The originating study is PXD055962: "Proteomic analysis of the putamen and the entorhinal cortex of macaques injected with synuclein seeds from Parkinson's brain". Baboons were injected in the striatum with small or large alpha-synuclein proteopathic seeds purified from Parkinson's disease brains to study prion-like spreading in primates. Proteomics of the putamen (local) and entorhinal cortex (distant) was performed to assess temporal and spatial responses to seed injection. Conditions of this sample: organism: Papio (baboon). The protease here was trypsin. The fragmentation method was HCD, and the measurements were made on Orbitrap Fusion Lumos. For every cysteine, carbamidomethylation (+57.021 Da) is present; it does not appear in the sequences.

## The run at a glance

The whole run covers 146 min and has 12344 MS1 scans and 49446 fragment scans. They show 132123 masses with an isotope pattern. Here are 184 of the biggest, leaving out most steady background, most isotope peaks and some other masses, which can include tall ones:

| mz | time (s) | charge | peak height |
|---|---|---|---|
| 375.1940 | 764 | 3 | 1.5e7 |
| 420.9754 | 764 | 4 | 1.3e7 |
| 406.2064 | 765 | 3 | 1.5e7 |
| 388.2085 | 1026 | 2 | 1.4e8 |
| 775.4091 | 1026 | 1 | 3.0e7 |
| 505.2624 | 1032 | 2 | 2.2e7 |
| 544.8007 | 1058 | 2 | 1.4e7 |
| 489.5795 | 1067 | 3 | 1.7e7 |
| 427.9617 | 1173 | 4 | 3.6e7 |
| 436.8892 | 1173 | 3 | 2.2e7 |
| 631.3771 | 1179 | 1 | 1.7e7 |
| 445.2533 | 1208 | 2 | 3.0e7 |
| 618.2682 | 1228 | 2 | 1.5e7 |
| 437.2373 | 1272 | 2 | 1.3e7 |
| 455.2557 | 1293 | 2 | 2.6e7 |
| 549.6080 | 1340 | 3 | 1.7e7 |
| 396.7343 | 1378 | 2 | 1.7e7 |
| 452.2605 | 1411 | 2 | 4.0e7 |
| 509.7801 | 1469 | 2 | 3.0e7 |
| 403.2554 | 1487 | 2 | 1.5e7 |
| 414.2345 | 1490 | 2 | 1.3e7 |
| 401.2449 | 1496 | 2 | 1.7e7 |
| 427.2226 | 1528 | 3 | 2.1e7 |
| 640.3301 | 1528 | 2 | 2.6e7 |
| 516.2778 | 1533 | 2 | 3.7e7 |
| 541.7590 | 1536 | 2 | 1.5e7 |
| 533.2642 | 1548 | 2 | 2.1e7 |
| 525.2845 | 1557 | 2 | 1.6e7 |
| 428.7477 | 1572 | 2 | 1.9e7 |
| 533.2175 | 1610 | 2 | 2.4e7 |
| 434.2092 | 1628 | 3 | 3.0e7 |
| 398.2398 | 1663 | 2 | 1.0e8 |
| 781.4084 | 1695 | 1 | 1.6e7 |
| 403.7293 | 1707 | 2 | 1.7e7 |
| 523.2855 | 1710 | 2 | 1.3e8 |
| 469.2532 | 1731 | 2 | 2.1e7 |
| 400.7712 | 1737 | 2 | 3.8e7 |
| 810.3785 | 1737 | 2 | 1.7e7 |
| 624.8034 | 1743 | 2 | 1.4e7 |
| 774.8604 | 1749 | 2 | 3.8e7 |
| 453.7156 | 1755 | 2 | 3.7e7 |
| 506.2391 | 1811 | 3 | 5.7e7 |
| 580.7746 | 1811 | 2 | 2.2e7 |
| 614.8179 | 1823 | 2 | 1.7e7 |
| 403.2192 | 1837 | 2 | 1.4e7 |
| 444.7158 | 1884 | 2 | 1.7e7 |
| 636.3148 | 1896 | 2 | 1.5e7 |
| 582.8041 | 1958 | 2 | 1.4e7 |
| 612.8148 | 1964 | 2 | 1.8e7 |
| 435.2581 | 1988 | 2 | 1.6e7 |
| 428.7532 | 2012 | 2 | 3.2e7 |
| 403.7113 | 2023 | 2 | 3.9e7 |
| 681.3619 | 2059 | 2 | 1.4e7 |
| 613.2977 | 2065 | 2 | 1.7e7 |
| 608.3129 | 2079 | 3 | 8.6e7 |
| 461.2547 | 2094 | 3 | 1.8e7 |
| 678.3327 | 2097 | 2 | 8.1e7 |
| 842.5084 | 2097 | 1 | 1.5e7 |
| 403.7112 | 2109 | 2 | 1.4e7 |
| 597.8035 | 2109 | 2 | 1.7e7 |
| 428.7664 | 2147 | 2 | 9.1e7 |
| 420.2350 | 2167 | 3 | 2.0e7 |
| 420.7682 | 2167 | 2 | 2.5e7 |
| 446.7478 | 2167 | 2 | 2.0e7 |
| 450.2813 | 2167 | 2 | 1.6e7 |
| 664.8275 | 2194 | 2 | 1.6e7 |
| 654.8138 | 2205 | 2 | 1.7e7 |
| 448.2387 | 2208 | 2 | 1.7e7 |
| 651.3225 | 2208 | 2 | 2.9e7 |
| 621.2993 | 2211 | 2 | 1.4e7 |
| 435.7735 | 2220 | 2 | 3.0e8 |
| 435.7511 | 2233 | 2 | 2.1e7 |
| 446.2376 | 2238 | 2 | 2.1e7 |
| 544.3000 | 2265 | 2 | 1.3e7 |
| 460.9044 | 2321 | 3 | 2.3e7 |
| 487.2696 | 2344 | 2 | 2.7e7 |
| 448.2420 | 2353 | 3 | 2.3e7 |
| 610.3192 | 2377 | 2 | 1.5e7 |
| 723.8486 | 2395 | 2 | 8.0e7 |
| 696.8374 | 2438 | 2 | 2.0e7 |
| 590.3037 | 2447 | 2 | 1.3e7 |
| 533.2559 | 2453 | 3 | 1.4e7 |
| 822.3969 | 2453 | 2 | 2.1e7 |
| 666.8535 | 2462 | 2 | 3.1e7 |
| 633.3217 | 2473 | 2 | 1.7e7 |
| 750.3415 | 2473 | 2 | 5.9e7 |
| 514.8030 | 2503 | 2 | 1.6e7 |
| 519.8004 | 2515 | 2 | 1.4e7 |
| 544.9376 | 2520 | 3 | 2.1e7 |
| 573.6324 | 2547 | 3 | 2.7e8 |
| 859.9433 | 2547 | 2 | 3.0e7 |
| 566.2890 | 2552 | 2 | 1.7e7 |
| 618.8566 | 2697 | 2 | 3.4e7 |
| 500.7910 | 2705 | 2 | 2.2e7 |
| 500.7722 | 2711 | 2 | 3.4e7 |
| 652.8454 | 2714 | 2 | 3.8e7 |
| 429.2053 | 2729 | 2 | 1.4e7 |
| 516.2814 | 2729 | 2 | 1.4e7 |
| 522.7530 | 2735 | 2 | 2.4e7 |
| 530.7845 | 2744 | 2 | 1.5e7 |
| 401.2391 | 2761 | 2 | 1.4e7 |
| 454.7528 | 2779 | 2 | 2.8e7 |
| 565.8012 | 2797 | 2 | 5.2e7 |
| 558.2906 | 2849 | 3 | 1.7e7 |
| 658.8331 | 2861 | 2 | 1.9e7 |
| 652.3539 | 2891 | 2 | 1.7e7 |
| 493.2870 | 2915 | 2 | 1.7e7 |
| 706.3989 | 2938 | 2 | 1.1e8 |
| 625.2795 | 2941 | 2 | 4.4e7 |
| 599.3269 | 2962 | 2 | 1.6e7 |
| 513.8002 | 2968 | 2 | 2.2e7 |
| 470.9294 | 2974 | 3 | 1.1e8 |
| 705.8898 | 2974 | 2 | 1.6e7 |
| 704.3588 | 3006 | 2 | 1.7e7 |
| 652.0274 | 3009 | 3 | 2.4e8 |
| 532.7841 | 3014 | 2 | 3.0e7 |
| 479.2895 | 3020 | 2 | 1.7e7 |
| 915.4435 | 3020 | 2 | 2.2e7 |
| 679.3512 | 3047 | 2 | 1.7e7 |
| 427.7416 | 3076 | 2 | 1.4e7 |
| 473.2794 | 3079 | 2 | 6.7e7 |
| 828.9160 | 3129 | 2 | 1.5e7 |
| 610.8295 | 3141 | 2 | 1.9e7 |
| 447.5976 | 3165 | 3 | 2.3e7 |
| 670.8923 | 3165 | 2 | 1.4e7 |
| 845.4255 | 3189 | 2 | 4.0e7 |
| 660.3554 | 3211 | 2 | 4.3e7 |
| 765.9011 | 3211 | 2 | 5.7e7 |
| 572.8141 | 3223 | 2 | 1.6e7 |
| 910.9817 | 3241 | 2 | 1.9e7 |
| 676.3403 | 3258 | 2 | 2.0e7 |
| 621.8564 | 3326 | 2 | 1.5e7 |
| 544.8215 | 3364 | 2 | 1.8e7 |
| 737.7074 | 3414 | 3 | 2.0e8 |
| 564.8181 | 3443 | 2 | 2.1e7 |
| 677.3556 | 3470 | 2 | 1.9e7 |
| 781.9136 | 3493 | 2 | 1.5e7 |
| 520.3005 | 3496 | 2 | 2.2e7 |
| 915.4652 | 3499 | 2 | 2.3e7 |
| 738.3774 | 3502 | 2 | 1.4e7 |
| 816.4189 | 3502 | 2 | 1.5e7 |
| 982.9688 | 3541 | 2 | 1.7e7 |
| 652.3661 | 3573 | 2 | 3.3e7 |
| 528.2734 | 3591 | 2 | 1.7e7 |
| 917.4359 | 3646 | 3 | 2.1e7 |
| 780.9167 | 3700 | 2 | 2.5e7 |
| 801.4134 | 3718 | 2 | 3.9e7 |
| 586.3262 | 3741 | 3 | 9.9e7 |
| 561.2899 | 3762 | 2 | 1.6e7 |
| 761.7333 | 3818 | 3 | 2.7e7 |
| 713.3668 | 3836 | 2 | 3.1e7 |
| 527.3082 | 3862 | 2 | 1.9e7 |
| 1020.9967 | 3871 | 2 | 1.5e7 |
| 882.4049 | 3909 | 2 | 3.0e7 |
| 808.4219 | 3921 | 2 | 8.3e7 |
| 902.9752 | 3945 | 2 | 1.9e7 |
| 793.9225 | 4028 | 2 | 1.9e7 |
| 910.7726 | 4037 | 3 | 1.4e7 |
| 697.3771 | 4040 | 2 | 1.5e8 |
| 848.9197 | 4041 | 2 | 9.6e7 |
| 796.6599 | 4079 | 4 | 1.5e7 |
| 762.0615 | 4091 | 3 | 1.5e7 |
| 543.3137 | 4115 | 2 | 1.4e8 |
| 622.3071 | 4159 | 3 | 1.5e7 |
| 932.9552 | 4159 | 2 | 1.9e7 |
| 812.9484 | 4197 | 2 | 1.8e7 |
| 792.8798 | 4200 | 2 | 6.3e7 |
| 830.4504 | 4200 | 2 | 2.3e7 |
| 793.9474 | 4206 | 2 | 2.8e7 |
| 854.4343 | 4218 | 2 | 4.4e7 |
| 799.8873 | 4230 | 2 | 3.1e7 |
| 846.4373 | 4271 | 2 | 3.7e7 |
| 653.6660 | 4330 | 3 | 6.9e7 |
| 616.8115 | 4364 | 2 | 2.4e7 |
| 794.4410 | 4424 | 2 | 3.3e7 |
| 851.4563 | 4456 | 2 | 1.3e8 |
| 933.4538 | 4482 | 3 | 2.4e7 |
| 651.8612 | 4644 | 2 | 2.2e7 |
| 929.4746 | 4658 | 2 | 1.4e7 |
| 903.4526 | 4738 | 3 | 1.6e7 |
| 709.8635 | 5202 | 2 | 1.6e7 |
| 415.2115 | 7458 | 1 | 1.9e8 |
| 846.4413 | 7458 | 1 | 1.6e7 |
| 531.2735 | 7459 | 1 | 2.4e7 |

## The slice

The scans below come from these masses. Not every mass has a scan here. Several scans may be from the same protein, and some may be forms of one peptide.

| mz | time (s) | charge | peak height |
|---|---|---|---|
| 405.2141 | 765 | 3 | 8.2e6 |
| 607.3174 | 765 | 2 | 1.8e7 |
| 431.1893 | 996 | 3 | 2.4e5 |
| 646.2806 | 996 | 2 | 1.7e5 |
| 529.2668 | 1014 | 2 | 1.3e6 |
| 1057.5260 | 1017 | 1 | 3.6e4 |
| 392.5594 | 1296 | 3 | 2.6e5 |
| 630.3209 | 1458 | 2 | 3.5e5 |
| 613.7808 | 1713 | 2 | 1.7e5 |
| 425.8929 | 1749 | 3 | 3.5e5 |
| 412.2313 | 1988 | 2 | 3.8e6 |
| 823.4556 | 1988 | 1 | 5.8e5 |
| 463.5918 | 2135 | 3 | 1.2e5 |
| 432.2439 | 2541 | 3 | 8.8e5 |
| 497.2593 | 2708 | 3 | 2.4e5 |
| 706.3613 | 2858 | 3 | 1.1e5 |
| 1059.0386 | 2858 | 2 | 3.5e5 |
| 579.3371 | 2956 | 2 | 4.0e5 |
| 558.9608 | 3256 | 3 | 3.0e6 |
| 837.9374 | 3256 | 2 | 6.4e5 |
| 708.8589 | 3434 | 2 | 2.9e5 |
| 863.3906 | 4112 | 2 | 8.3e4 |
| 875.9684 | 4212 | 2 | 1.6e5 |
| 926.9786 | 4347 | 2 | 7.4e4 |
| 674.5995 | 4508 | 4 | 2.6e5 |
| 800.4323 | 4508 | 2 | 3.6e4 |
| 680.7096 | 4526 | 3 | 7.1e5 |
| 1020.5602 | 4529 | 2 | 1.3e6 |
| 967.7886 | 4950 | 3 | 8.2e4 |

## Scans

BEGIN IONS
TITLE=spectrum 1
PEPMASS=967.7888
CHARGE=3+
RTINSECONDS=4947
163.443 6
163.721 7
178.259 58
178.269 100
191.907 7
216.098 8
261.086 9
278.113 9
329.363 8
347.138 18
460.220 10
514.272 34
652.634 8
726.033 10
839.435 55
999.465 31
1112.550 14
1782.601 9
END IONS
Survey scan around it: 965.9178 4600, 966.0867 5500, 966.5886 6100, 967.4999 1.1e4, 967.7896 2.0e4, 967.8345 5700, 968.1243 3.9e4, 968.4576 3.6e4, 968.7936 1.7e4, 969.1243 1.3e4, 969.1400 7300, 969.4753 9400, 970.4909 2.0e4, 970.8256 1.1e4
Candidate peptides:
#1 SQMIYEIIDNSQGFYICPVEPQNR: fairly high, 90%
Explained peaks:
514.27	y4
839.44	y7
999.47	y8
1112.55	y9
216.10	b2
347.14	b3
460.22	b4

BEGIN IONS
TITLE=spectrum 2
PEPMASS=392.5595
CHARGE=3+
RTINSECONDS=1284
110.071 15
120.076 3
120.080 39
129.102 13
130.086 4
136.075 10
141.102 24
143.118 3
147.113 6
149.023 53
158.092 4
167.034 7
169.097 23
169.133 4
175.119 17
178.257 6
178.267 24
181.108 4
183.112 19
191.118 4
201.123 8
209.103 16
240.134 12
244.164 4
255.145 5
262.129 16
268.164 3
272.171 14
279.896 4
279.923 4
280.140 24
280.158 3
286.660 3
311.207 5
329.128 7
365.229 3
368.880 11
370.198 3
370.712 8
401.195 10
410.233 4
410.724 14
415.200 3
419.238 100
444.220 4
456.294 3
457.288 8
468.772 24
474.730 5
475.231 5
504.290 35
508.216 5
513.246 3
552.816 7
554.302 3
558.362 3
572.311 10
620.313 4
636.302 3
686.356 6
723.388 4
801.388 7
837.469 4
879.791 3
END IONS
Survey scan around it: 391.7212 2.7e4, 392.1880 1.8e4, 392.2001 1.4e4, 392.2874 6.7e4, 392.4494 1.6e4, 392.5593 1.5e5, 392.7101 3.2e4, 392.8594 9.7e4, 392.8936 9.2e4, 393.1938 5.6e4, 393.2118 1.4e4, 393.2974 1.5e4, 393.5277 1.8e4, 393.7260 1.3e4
Candidate peptides:
#1 APAVPPARPGSR: high, 99%
Explained peaks:
175.12	y1
370.71	y7 2+
837.47	y8
419.24	y8 2+
468.77	y9 2+
504.29	y10 2+
552.82	y11 2+
368.88	y11 3+
169.10	b2
240.13	b3
158.09	y1-NH3
723.39	y7-NH3
410.23	y8-H2O 2+
410.72	y8-NH3 2+
141.10	a2
268.16	int PAV
Apparently also in the isolation window: EVFDNDGKPR, 3+, precursor 392.86. Ions: y2 272.17, y4 457.29, y5 572.31, y6 686.36, y7 801.39

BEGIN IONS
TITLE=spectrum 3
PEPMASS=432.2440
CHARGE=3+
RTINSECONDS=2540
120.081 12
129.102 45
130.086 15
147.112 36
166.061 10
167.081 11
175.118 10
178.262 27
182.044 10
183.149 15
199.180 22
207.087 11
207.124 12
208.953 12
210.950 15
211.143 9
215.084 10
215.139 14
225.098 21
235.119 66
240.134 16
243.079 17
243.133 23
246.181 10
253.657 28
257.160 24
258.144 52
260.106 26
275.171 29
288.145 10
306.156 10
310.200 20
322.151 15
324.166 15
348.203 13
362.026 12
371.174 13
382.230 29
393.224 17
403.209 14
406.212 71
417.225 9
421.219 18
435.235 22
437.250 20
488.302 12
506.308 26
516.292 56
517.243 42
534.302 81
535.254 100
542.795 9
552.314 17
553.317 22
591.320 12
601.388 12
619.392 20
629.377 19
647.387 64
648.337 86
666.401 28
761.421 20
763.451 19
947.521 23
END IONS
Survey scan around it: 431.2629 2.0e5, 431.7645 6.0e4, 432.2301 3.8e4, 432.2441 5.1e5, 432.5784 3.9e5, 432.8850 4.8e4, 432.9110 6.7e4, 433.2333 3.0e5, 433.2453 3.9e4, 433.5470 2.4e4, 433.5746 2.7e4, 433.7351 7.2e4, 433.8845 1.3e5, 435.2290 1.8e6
Candidate peptides:
#1 LPHSVLLEMQK: high, 99%
Explained peaks:
147.11	y1
275.17	y2
406.21	y3
535.25	y4
648.34	y5
761.42	y6
947.52	y8
542.80	y9 2+
591.32	y10 2+
211.14	b2
348.20	b3
435.24	b4
534.30	b5
647.39	b6
129.10	y1-H2O
130.09	y1-NH3
257.16	y2-H2O
258.14	y2-NH3
517.24	y4-H2O
417.23	b4-H2O
516.29	b5-H2O
629.38	b6-H2O
183.15	a2
506.31	a5
619.39	a6
207.09	int HS-H2O
207.12	int PH-CO
215.14	int LE-CO
225.10	int HS
235.12	int PH
243.13	int LE
260.11	int MQ
306.16	int HSV-H2O
322.15	int PHS
324.17	int HSV
421.22	int PHSV
437.25	int HSVL

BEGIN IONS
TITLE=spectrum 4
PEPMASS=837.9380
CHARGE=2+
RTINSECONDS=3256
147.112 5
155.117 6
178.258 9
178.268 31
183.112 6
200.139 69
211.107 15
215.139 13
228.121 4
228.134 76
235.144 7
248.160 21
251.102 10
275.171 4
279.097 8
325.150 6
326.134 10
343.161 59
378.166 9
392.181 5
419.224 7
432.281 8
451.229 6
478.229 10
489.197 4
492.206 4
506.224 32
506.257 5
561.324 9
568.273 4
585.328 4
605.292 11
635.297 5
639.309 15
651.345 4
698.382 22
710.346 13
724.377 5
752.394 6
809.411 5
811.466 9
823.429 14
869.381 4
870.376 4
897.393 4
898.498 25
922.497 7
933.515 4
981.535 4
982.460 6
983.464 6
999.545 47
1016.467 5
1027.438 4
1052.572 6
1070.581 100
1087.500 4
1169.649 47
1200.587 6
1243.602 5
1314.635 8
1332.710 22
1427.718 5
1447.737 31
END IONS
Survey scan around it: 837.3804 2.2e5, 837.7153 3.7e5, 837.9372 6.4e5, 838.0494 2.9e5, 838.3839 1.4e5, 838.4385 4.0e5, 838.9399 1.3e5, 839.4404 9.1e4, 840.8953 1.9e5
Candidate peptides:
#1 NLDYVATSIHEAITK: high, 99%
Explained peaks:
147.11	y1
248.16	y2
432.28	y4
561.32	y5
698.38	y6
811.47	y7
898.50	y8
999.55	y9
1070.58	y10
1169.65	y11
585.33	y11 2+
1332.71	y12
1447.74	y13
724.38	y13 2+
228.13	b2
343.16	b3
506.22	b4
605.29	b5
1243.60	b11
1314.64	b12
1427.72	b13
981.54	y9-H2O
1052.57	y10-H2O
211.11	b2-NH3
325.15	b3-H2O
326.13	b3-NH3
489.20	b4-NH3
200.14	a2
478.23	a4
215.14	int IT
251.10	int DY-CO
279.10	int DY
378.17	int DYV
392.18	int LDY
451.23	int IHEA
Apparently also in the isolation window: EIETYHNLLEGGQEDFESSGAGK, 3+, precursor 837.38. Ions: y3 275.17, y5 419.22, y6 506.26, y7 635.30, y9 897.39

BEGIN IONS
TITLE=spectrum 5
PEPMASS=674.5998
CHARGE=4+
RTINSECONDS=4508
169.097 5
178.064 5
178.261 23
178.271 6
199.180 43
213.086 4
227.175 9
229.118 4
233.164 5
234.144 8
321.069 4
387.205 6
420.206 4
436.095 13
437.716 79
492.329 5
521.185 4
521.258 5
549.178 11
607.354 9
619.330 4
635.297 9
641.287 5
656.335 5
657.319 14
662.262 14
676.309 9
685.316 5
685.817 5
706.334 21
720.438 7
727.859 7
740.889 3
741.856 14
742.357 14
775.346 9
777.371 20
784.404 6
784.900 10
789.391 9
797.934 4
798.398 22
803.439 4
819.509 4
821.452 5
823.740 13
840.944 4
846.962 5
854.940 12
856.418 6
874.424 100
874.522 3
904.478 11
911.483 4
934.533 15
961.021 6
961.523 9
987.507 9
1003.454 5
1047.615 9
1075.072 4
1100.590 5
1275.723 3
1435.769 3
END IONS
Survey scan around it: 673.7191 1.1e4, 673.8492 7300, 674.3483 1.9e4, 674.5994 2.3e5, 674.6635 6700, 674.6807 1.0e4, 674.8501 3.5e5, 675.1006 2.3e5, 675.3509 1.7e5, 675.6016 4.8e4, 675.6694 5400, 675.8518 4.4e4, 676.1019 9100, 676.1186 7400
Candidate peptides:
#1 LICCDILDVLDKHLIPAANTGESK: high, 99%
Explained peaks:
234.14	y2
420.21	y4
521.26	y5
635.30	y6
706.33	y7
777.37	y8
874.42	y9
437.72	y9 2+
987.51	y10
1100.59	y11
619.33	y12 2+
740.89	y14 2+
846.96	y16 2+
904.48	y17 2+
961.02	y18 2+
1075.07	y20 2+
823.74	y22 3+
227.18	b2
387.21	b3
662.26	b5
775.35	b6
1003.45	b8
798.40	b13 2+
854.94	b14 2+
911.48	b15 2+
856.42	y9-H2O
789.39	b13-H2O 2+
199.18	a2
169.10	int PA
229.12	int DI
321.07	int CC
436.10	int CCD
492.33	int KHLI
549.18	int ICCD
961.52	y18 2+ iso1

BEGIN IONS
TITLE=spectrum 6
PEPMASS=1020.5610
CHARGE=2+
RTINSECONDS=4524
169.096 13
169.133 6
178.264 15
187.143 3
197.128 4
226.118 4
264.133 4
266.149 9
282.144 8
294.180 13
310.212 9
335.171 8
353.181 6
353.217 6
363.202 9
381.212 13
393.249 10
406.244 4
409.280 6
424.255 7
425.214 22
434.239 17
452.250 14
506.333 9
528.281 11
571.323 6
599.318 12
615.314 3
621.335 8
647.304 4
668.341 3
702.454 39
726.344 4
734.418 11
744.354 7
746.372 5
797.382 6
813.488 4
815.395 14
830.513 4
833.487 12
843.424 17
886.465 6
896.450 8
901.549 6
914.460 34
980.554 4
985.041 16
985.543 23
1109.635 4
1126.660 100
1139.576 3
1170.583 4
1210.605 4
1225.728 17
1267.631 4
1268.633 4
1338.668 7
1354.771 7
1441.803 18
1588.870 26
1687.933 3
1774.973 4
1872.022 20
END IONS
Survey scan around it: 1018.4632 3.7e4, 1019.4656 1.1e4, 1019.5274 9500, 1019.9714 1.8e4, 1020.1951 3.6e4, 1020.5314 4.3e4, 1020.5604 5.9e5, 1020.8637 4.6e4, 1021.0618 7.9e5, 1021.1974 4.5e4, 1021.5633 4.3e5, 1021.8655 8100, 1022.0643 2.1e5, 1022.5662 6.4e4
Candidate peptides:
#1 APPSVFSEVPQAQPVLVFK: high, 99%
Explained peaks:
294.18	y2
393.25	y3
506.33	y4
702.45	y6
830.51	y7
901.55	y8
1126.66	y10
1225.73	y11
1354.77	y12
1441.80	y13
1588.87	y14
1687.93	y15
1774.97	y16
1872.02	y17
985.04	y18 2+
169.10	b2
266.15	b3
353.18	b4
452.25	b5
599.32	b6
815.40	b8
914.46	b9
1139.58	b11
1210.61	b12
1338.67	b13
813.49	y7-NH3
1109.64	y10-NH3
335.17	b4-H2O
434.24	b5-H2O
668.34	b7-H2O
797.38	b8-H2O
896.45	b9-H2O
424.26	a5
571.32	a6
886.47	a9
169.13	int VP-CO
197.13	int VP
226.12	int PQ
264.13	int PPS-H2O
282.14	int PPS
310.21	int PVL
381.21	int PPSV
409.28	int PVLV
425.21	int PQAQ
528.28	int PPSVF
615.31	int PPSVFS
621.34	int PQAQPV
647.30	int PSVFSE
985.54	y18 2+ iso1

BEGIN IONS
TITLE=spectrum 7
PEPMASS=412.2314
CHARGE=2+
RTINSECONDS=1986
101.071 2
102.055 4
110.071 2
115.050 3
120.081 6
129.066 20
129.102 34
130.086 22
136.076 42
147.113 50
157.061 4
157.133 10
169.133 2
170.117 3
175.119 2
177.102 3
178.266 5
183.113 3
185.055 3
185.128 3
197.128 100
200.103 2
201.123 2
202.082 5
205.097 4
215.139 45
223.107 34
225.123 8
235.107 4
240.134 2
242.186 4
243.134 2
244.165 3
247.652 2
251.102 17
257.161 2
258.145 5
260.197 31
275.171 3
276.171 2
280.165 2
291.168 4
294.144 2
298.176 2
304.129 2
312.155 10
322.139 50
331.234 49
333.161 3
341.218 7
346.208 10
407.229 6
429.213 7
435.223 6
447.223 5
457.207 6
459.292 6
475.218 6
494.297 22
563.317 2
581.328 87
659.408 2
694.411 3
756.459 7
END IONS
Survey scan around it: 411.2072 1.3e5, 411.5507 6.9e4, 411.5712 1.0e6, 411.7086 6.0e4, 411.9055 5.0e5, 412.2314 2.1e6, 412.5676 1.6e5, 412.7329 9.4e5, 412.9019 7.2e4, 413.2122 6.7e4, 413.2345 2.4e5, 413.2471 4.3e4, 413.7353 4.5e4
Candidate peptides:
#1 EISYAIK: fairly high, 95%
Explained peaks:
147.11	y1
260.20	y2
331.23	y3
494.30	y4
247.65	y4 2+
581.33	y5
291.17	y5 2+
694.41	y6
243.13	b2
129.10	y1-H2O
130.09	y1-NH3
242.19	y2-H2O
563.32	y5-H2O
225.12	b2-H2O
312.16	b3-H2O
475.22	b4-H2O
102.06	a1
215.14	a2
157.13	int AI-CO
183.11	int IS-H2O
185.13	int AI
201.12	int IS
223.11	int SY-CO
235.11	int YA
251.10	int SY
304.13	int SYA-H2O
322.14	int SYA
435.22	int ISYA
136.08	imm. Y
Apparently also in the isolation window: SNFKPSLLAQK, 3+, precursor 411.57. Ions: b2 202.08, y2 275.17, y3 346.21, y4 459.29, y6 659.41, y7 756.46

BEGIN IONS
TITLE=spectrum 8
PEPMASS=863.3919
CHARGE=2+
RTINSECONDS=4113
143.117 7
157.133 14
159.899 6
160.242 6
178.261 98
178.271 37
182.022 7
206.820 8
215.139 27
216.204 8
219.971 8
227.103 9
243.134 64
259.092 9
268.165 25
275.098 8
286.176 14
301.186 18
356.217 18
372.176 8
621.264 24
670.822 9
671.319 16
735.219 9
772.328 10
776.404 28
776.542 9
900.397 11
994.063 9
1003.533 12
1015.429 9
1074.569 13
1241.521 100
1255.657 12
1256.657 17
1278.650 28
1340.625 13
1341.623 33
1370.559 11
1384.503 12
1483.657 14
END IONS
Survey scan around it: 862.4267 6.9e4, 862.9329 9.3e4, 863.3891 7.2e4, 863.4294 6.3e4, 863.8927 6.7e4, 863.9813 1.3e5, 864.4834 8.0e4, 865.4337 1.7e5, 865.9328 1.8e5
Candidate peptides:
#1 IELEPEDNDYFWR: high, 99%
Explained peaks:
671.32	y4
900.40	y6
1015.43	y7
1241.52	y9
621.26	y9 2+
1370.56	y10
1483.66	y11
243.13	b2
356.22	b3
215.14	a2
372.18	int ELE

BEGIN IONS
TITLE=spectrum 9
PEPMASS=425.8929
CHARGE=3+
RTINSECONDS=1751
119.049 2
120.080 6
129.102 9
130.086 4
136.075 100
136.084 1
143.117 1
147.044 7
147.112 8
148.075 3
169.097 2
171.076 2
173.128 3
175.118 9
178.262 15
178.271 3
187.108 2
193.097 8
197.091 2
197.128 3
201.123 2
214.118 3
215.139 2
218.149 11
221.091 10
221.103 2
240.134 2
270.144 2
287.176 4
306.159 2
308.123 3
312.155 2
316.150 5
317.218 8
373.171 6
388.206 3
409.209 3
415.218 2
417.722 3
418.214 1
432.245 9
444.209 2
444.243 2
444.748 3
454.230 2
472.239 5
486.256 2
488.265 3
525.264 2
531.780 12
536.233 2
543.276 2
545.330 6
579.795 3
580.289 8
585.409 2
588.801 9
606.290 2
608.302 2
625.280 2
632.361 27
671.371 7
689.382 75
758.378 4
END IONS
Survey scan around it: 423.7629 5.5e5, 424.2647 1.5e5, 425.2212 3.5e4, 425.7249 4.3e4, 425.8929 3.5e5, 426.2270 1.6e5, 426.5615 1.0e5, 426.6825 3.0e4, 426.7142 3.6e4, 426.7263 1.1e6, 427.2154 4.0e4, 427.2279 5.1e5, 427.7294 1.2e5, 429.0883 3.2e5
Candidate peptides:
#1 VNSSLSDELRR: fairly high, 90%
Explained peaks:
175.12	y1
287.18	y4 2+
388.21	y6 2+
444.75	y7 2+
488.27	y8 2+
531.78	y9 2+
588.80	y10 2+
214.12	b2
758.38	y6-NH3
579.80	y10-H2O 2+
580.29	y10-NH3 2+
197.09	b2-NH3
Apparently also in the isolation window: YGSLDVAK, 2+, precursor 426.73. Ions: y1 147.11, y2 218.15, b2 221.09, b3 308.12, y3 317.22, y4 432.25, b5 536.23, y5 545.33, y6 632.36, y7 689.38

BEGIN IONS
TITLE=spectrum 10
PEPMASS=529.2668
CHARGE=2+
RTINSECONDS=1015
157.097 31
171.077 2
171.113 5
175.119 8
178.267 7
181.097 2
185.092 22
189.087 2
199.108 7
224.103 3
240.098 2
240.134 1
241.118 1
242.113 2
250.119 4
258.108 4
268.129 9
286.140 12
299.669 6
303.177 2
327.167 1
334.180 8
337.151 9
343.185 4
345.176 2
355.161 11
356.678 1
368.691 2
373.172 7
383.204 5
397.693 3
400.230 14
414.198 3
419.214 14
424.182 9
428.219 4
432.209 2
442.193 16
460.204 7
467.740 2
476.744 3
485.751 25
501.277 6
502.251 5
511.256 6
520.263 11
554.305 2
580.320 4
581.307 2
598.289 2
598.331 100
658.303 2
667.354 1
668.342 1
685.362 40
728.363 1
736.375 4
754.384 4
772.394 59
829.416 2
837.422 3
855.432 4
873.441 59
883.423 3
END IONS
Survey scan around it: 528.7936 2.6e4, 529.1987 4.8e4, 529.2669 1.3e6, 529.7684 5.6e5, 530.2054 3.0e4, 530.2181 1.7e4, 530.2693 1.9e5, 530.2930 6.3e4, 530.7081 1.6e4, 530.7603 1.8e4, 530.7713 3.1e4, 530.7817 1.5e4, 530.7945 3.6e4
Candidate peptides:
#1 SPTSSPTPQR: high, 99%
Explained peaks:
175.12	y1
303.18	y2
400.23	y3
501.28	y4
598.33	y5
299.67	y5 2+
685.36	y6
343.19	y6 2+
772.39	y7
873.44	y8
485.75	y9 2+
185.09	b2
286.14	b3
373.17	b4
460.20	b5
658.30	b7
883.42	b9
383.20	y3-NH3
580.32	y5-H2O
581.31	y5-NH3
667.35	y6-H2O
668.34	y6-NH3
334.18	y6-H2O 2+
754.38	y7-H2O
855.43	y8-H2O
428.22	y8-H2O 2+
476.74	y9-H2O 2+
268.13	b3-H2O
355.16	b4-H2O
442.19	b5-H2O
157.10	a2
345.18	a4
432.21	a5
520.26	parent-H2O 2+
171.08	int TS-H2O
171.11	int PT-CO
181.10	int PT-H2O
189.09	int TS
199.11	int PT
327.17	int TPQ

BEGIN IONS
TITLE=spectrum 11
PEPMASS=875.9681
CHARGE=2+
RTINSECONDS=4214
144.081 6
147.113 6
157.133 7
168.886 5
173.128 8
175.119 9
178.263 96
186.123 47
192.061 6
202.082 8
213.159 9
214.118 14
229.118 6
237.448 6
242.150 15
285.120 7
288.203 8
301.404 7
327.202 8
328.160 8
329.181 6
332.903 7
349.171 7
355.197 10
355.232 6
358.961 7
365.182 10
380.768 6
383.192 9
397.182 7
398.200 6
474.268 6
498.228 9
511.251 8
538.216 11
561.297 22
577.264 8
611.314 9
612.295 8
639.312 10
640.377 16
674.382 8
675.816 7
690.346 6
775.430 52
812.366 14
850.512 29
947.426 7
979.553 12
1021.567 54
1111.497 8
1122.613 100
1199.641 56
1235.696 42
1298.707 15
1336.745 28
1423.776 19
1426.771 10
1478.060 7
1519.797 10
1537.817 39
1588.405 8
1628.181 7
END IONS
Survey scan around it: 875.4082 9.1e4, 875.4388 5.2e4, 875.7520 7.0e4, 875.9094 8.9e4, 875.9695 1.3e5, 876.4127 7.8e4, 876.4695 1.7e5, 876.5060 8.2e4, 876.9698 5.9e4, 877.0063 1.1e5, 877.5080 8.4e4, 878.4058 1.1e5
Candidate peptides:
#1 NVNSTLTFVTLSGELR: high, 99%
Explained peaks:
175.12	y1
288.20	y2
474.27	y4
561.30	y5
674.38	y6
775.43	y7
1021.57	y9
1122.61	y10
1235.70	y11
1336.75	y12
1423.78	y13
1537.82	y14
214.12	b2
328.16	b3
1519.80	y14-H2O
397.18	b4-H2O
498.23	b5-H2O
611.31	b6-H2O
612.30	b6-NH3
186.12	a2
202.08	int NS
Apparently also in the isolation window: VLIQVGYEPLPPTIGR, 2+, precursor 876.51. Ions: b2 213.16, y6 640.38, y8 850.51, y9 979.55, y11 1199.64, y12 1298.71, y13 1426.77

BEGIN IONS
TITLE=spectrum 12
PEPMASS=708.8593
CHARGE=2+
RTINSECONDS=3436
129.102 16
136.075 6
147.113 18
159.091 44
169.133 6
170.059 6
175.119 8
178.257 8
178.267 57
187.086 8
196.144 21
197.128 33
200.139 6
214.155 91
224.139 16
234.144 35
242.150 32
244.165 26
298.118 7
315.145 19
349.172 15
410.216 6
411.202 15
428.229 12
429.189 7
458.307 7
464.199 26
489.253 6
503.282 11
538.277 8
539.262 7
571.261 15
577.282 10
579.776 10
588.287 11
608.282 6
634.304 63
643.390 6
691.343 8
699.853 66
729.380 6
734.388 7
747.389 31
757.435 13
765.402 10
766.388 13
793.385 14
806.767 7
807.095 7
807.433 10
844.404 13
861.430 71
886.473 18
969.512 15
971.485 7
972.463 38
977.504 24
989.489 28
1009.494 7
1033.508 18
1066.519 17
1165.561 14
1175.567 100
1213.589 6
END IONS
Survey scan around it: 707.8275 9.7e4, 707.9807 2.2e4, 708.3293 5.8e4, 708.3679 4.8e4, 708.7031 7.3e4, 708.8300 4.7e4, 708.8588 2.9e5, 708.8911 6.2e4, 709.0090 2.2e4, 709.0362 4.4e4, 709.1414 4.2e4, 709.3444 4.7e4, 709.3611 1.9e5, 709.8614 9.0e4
Candidate peptides:
#1 QIWQNLGLDDSK: high, 99%
Explained peaks:
147.11	y1
234.14	y2
349.17	y3
464.20	y4
577.28	y5
634.30	y6
747.39	y7
861.43	y8
989.49	y9
1175.57	y10
588.29	y10 2+
242.15	b2
428.23	b3
129.10	y1-H2O
729.38	y7-H2O
844.40	y8-NH3
971.49	y9-H2O
972.46	y9-NH3
579.78	y10-NH3 2+
224.14	b2-H2O
410.22	b3-H2O
411.20	b3-NH3
538.28	b4-H2O
539.26	b4-NH3
765.40	b6-H2O
766.39	b6-NH3
1165.56	b10-H2O
214.16	a2
699.85	parent-H2O 2+
315.15	int WQ
429.19	int WQN
159.09	imm. W

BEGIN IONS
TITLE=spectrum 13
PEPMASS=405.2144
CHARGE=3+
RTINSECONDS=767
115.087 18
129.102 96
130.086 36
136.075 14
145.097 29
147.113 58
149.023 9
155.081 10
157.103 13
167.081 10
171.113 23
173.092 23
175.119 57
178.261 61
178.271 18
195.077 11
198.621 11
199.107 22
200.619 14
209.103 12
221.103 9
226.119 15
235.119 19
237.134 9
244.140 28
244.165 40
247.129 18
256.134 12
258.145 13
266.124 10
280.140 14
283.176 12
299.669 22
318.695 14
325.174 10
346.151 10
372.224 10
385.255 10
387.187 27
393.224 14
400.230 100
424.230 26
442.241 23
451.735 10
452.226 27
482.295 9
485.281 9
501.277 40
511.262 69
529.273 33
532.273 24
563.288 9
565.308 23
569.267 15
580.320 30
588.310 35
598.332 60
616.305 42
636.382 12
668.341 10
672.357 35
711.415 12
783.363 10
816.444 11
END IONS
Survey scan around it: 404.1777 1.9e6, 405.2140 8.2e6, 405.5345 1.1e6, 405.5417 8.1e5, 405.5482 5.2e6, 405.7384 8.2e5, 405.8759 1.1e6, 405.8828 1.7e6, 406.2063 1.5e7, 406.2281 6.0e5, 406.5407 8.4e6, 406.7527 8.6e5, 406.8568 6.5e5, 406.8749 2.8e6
Compared with scan 10, the neutral mass is about 156.10 Da heavier. The peaks in common include that scan's y1, y3, y4, y5 and y5 2+. Moved by the same mass: scan 10's b3 to 442.24 (b4 here), b4 to 529.27 (b5 here), b5 to 616.31 (b6 here).
Candidate peptides:
#1 RSPTSSPTPQR: high, 99%
Explained peaks:
175.12	y1
400.23	y3
200.62	y3 2+
501.28	y4
598.33	y5
299.67	y5 2+
244.14	b2
442.24	b4
529.27	b5
616.31	b6
580.32	y5-H2O
668.34	y6-NH3
424.23	b4-H2O
511.26	b5-H2O
256.13	b5-H2O 2+
588.31	a6

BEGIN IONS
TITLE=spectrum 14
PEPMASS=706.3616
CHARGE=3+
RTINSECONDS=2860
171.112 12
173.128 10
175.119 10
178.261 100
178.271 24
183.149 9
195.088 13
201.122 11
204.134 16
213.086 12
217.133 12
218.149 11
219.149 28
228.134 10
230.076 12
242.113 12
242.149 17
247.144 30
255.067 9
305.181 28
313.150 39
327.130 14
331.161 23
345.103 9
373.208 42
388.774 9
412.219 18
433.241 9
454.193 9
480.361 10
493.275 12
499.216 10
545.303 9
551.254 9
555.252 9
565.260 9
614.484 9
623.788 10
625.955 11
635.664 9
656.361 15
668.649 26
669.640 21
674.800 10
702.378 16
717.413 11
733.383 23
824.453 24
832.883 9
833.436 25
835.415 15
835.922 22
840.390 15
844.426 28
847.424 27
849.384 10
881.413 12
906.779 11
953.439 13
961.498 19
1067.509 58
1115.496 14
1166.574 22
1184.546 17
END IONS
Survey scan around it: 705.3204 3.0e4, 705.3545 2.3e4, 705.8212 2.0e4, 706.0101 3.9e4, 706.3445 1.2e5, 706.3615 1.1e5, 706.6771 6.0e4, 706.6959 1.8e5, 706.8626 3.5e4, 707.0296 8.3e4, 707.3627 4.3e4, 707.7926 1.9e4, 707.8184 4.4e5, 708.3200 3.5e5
Candidate peptides:
#1 SATAVPTGLGATEQTQEGLTGK: fairly high, 90%
Explained peaks:
204.13	y2
305.18	y3
833.44	y8
961.50	y9
844.43	y17 2+
331.16	b4
201.12	y4-NH3 2+
835.42	y17-H2O 2+
835.92	y17-NH3 2+
242.11	b3-H2O
313.15	b4-H2O
412.22	b5-H2O
228.13	int GLG
242.15	int LGA

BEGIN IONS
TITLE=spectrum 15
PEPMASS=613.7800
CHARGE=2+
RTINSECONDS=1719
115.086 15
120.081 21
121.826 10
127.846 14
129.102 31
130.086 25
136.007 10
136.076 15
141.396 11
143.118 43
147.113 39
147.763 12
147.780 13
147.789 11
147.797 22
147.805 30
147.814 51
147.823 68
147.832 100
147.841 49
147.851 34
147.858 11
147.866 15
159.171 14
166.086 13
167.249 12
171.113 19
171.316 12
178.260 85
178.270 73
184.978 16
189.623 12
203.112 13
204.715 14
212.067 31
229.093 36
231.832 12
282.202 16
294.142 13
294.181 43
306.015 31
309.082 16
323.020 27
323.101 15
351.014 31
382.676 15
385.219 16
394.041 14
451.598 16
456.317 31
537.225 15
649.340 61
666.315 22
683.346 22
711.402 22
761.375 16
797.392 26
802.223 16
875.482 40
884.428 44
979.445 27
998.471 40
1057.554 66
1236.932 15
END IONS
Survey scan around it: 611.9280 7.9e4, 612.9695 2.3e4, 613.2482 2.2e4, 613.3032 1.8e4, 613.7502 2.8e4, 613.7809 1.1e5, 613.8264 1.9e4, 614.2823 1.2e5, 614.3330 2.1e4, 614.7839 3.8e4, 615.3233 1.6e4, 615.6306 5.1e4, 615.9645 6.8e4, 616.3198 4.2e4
Candidate peptides:
#1 NNNSNQNFFK: high, 99%
Explained peaks:
147.11	y1
294.18	y2
683.35	y5
797.39	y6
884.43	y7
998.47	y8
229.09	b2
129.10	y1-H2O
130.09	y1-NH3
212.07	b2-NH3
120.08	imm. F

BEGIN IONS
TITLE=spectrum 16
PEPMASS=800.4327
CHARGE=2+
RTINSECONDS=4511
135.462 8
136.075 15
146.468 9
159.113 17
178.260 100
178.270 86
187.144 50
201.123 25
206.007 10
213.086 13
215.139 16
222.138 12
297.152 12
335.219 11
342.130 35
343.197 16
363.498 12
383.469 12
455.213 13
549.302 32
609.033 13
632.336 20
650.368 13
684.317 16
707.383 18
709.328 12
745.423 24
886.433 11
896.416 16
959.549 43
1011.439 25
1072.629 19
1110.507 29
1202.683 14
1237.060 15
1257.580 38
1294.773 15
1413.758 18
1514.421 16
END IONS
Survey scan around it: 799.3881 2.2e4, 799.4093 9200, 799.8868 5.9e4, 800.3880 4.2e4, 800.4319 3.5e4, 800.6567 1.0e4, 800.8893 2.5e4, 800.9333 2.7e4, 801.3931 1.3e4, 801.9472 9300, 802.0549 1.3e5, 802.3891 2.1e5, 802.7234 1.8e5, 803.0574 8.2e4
Candidate peptides:
#1 SVPDEITLLQSLER: fairly high, 90%
Explained peaks:
632.34	y5
745.42	y6
959.55	y8
1072.63	y9
1413.76	y12
707.38	y12 2+
159.11	a2

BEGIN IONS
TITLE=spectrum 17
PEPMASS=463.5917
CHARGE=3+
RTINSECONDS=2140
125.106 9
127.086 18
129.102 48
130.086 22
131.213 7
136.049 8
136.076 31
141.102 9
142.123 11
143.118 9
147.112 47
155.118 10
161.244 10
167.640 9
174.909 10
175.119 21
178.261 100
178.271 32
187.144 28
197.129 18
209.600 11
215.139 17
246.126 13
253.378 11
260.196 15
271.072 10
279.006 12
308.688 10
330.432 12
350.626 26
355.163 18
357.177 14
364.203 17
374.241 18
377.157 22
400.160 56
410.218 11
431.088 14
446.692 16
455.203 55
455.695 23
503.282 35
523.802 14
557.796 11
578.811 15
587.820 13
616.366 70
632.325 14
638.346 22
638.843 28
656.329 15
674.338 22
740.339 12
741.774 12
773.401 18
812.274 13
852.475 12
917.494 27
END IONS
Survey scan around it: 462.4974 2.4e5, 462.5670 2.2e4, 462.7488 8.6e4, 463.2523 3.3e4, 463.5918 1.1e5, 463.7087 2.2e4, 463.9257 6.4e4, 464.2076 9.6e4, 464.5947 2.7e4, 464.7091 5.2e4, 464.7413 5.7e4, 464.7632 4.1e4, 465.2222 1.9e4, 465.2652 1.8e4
Candidate peptides:
#1 LTEKDSVIENLK: high, 99%
Explained peaks:
147.11	y1
260.20	y2
374.24	y3
503.28	y4
616.37	y5
308.69	y5 2+
917.49	y8
587.82	y10 2+
638.35	y11 2+
215.14	b2
674.34	b6
773.40	b7
129.10	y1-H2O
130.09	y1-NH3
578.81	y10-H2O 2+
197.13	b2-H2O
656.33	b6-H2O
187.14	a2
357.18	int IEN
638.84	y11 2+ iso1

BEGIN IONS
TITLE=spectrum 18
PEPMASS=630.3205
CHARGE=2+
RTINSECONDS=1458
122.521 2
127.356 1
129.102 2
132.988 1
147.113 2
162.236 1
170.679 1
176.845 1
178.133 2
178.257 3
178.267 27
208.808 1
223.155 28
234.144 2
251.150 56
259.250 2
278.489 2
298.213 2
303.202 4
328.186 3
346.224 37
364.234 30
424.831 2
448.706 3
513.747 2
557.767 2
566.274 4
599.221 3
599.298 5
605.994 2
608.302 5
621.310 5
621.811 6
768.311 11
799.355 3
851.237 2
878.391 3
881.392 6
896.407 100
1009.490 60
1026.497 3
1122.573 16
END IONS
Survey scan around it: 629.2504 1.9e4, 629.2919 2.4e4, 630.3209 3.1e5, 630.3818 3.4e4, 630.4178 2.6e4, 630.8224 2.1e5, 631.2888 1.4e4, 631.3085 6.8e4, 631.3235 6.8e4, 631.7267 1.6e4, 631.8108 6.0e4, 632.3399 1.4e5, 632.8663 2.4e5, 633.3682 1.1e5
Candidate peptides:
#1 HLIPAANTGESK with a sodium ion in place of a proton (+21.982 Da); the site is not settled: fairly high, 90%
Explained peaks:
147.11	y1
234.14	y2
799.36	y8
896.41	y9
448.71	y9 2+
1009.49	y10
1122.57	y11
251.15	b2
364.23	b3
1026.50	b10
513.75	b10 2+
129.10	y1-H2O
878.39	y9-H2O
346.22	b3-H2O
223.16	a2
621.31	parent-H2O 2+
621.81	parent-NH3 2+

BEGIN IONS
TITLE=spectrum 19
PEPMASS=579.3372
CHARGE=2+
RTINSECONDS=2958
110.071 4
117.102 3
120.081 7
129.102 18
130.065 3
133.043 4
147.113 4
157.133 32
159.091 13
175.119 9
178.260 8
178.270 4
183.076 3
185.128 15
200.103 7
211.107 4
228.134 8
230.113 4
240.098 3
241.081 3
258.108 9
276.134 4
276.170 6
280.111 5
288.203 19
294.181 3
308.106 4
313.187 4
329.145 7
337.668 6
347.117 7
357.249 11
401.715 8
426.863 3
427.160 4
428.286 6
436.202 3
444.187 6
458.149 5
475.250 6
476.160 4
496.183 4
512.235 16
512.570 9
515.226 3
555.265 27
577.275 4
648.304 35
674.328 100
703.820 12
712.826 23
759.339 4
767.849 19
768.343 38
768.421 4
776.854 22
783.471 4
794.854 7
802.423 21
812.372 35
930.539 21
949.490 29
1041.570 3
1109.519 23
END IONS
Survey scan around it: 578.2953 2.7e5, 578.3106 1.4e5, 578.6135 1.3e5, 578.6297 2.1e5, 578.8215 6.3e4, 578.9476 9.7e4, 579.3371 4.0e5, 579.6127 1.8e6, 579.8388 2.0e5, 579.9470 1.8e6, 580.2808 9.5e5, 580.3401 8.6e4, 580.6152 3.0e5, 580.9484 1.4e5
Candidate peptides:
#1 VQFNQIAPLK: fairly high, 90%
Explained peaks:
147.11	y1
357.25	y3
428.29	y4
783.47	y7
930.54	y8
228.13	b2
129.10	y1-H2O
1041.57	y9-NH3
211.11	b2-NH3
120.08	imm. F
Apparently also in the isolation window: LAQEWCFKPCEIR, 3+, precursor 579.61. Ions: y1 175.12, b2 185.13, y2 288.20, b3 313.19, y4 577.28, y5 674.33, y6 802.42, y7 949.49, y8 1109.52

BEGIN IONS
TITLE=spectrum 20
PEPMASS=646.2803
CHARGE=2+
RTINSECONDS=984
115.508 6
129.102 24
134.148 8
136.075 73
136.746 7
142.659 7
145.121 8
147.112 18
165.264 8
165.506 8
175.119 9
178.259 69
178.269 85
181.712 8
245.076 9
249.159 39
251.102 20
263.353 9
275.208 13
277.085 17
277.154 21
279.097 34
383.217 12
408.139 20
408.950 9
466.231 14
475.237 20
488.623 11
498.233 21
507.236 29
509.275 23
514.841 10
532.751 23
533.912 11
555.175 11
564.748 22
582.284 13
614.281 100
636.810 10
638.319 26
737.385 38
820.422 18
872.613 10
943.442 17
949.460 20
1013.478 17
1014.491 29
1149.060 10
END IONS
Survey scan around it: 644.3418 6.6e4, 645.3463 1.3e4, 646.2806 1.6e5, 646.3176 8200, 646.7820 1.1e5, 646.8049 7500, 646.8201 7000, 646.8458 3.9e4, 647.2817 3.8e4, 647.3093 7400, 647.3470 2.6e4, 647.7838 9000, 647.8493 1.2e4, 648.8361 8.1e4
Candidate peptides:
#1 YDEM(+15.99)VESM(+15.99)KK: high, 99%
Explained peaks:
147.11	y1
275.21	y2
509.28	y4
638.32	y5
737.39	y6
507.24	y8 2+
564.75	y9 2+
279.10	b2
408.14	b3
555.18	b4
129.10	y1-H2O
820.42	y7-CH4SO
949.46	y8-CH4SO
475.24	y8-CH4SO 2+
498.23	y8-H2O 2+
532.75	y9-CH4SO 2+
251.10	a2
614.28	parent-CH4SO 2+
136.08	imm. Y

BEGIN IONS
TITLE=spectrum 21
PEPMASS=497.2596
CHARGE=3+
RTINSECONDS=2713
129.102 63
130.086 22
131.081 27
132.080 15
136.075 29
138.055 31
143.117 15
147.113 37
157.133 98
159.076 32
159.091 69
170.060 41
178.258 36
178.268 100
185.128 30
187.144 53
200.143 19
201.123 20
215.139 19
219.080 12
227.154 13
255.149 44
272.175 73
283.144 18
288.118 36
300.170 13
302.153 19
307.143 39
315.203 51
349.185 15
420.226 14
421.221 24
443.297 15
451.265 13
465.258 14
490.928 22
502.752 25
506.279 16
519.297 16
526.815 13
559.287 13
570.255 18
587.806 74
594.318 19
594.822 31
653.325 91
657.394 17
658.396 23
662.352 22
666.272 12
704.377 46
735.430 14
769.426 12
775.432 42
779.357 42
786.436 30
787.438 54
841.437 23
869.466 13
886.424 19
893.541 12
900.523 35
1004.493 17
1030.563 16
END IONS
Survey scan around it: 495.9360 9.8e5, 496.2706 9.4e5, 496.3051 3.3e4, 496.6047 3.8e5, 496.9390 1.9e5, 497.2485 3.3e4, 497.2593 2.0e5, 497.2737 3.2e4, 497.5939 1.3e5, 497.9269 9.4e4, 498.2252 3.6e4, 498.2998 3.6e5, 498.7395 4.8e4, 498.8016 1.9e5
Candidate peptides:
#1 ALMGLYHGQVLCK: high, 99%
Explained peaks:
147.11	y1
307.14	y2
420.23	y3
519.30	y4
704.38	y6
841.44	y7
421.22	y7 2+
1004.49	y8
502.75	y8 2+
587.81	y10 2+
653.33	y11 2+
185.13	b2
129.10	y1-H2O
130.09	y1-NH3
157.13	a2
302.15	int LMG
136.08	imm. Y
Apparently also in the isolation window: WLSAEIEDVKPAK, 3+, precursor 495.94. Ions: b2 300.17, y3 315.20, y4 443.30, y6 657.39, y7 786.44

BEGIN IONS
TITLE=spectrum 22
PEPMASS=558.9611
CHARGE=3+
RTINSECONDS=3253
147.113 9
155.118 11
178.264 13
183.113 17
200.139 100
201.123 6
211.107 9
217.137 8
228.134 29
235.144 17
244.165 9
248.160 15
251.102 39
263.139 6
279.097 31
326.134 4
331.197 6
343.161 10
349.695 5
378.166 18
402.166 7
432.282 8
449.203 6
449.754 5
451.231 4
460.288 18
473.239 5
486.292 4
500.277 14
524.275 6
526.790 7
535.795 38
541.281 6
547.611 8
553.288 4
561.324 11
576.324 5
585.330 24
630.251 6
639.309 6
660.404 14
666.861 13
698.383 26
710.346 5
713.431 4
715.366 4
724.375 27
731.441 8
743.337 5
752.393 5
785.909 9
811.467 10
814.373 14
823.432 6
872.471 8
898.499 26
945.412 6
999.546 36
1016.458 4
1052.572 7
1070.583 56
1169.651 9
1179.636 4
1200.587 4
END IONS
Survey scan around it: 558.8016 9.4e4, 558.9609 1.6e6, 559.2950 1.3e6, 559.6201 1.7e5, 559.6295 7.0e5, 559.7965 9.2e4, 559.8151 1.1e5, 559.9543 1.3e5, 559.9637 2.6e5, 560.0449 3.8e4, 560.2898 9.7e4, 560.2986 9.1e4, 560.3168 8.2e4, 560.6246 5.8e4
The same neutral mass as scan 4, at another charge and at about the same time. Shared peaks include scan 4's y6, y7, y8, y9, y10, y11, y11 2+ and y13 2+.
Candidate peptides:
#1 NLDYVATSIHEAITK: high, 99%
Explained peaks:
147.11	y1
248.16	y2
432.28	y4
561.32	y5
698.38	y6
349.70	y6 2+
811.47	y7
898.50	y8
449.75	y8 2+
999.55	y9
500.28	y9 2+
1070.58	y10
535.80	y10 2+
1169.65	y11
585.33	y11 2+
666.86	y12 2+
724.38	y13 2+
228.13	b2
343.16	b3
1052.57	y10-H2O
526.79	y10-H2O 2+
576.32	y11-H2O 2+
715.37	y13-H2O 2+
211.11	b2-NH3
326.13	b3-NH3
200.14	a2
553.29	parent-NH3 3+
183.11	int SI-H2O
201.12	int SI
235.14	int YV-CO
251.10	int DY-CO
263.14	int YV
279.10	int DY
378.17	int DYV
449.20	int DYVA
451.23	int IHEA
Apparently also in the isolation window: FSHEEIAMATVTALR, 3+, precursor 559.29. Ions: y4 460.29, b5 630.25, y6 660.40, y7 731.44, b6 743.34, b7 814.37, b8 945.41

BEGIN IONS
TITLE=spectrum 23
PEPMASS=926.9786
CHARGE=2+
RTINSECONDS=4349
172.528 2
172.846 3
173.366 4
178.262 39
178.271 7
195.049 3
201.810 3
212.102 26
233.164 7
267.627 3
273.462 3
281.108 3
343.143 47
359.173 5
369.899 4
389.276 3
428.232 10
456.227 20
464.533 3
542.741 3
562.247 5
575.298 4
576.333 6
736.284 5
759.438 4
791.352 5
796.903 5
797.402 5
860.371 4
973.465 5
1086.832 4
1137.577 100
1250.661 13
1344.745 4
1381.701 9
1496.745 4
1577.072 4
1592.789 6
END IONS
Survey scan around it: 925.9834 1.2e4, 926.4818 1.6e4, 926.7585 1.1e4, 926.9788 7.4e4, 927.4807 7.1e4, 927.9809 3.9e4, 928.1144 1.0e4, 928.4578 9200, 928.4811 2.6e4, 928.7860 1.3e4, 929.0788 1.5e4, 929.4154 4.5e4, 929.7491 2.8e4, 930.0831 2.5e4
Candidate peptides:
#1 LFPNMLPSTFETQSIK: fairly high, 90%
Explained peaks:
576.33	y5
1137.58	y10
1250.66	y11
1381.70	y12
1592.79	y14
796.90	y14 2+
233.16	a2
343.14	int PNM
359.17	int FPN
456.23	int PNML
562.25	int PSTFE
797.40	y14 2+ iso1

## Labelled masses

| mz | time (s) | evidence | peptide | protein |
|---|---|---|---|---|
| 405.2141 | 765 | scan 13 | RSPTSSPTPQR | DNM1 |
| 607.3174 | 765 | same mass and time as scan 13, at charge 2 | RSPTSSPTPQR | DNM1 |
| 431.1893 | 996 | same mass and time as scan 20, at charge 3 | YDEM(+15.99)VESM(+15.99)KK | YWHAE |
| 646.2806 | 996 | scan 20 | YDEM(+15.99)VESM(+15.99)KK | YWHAE |
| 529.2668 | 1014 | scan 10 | SPTSSPTPQR | DNM1 |
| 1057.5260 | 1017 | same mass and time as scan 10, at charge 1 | SPTSSPTPQR | DNM1 |
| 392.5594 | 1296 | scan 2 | APAVPPARPGSR | DNM1 |
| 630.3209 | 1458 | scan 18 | HLIPAANTGESK with a sodium ion in place of a proton (+21.982 Da); the site is not settled | YWHAE |
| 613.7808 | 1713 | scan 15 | NNNSNQNFFK | USO1 |
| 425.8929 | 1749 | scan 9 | VNSSLSDELRR | GIT1 |
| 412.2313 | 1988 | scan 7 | EISYAIK | DNM1 |
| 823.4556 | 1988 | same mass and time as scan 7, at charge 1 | EISYAIK | DNM1 |
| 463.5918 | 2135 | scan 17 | LTEKDSVIENLK | USO1 |
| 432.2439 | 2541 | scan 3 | LPHSVLLEMQK | Phosphoserine aminotransferase (A0A8I5NER9) |
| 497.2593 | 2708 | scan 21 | ALMGLYHGQVLCK | HADHA |
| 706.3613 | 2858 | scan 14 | SATAVPTGLGATEQTQEGLTGK | Zinc finger piccolo-type domain-containing protein (A0A8I5N092) |
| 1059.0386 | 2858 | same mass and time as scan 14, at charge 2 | SATAVPTGLGATEQTQEGLTGK | Zinc finger piccolo-type domain-containing protein (A0A8I5N092) |
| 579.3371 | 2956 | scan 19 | VQFNQIAPLK | CNTNAP2 |
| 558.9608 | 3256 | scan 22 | NLDYVATSIHEAITK | GOT1 |
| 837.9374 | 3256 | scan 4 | NLDYVATSIHEAITK | GOT1 |
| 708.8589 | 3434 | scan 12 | QIWQNLGLDDSK | AARS |
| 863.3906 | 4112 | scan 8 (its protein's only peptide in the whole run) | IELEPEDNDYFWR | SLC4A4 (rests on one peptide) |
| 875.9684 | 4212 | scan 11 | NVNSTLTFVTLSGELR | PBLD |
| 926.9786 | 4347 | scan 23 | LFPNMLPSTFETQSIK | LETM1 |
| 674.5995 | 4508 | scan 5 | LICCDILDVLDKHLIPAANTGESK | YWHAE |
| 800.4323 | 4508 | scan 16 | SVPDEITLLQSLER | LRRC40 |
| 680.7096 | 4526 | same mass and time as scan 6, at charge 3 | APPSVFSEVPQAQPVLVFK | GOT1 |
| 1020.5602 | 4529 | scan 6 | APPSVFSEVPQAQPVLVFK | GOT1 |
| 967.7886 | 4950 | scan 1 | SQMIYEIIDNSQGFYICPVEPQNR | Phosphoserine aminotransferase (A0A8I5NER9) |

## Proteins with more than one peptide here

- Scans 1 and 3: 2 peptides of Phosphoserine aminotransferase (A0A8I5NER9, Papio anubis). These scans cover residues 17-27 and 275-298 of its 370 residues.
- Scans 2, 7, 10 and 13: 4 peptides of Dynamin-1 (DNM1, A0A096P0L7, Papio anubis). These scans cover residues 387-393, 773-783 and 785-796 of its 864 residues.
- Scans 4, 6 and 22: 2 peptides of Aspartate aminotransferase (GOT1, A0A096P648, Papio anubis). These scans cover residues 2-20 and 397-411 of its 413 residues.
- Scans 5, 18 and 20: 3 peptides of 14-3-3 protein epsilon (YWHAE, A0A096P296, Papio anubis). These scans cover residues 20-29 and 95-118 of its 255 residues.
- Scans 15 and 17: 2 peptides of General vesicular transport factor p115 (USO1, A0A2I3LTI2, Papio anubis). These scans cover residues 246-255 and 764-775 of its 973 residues.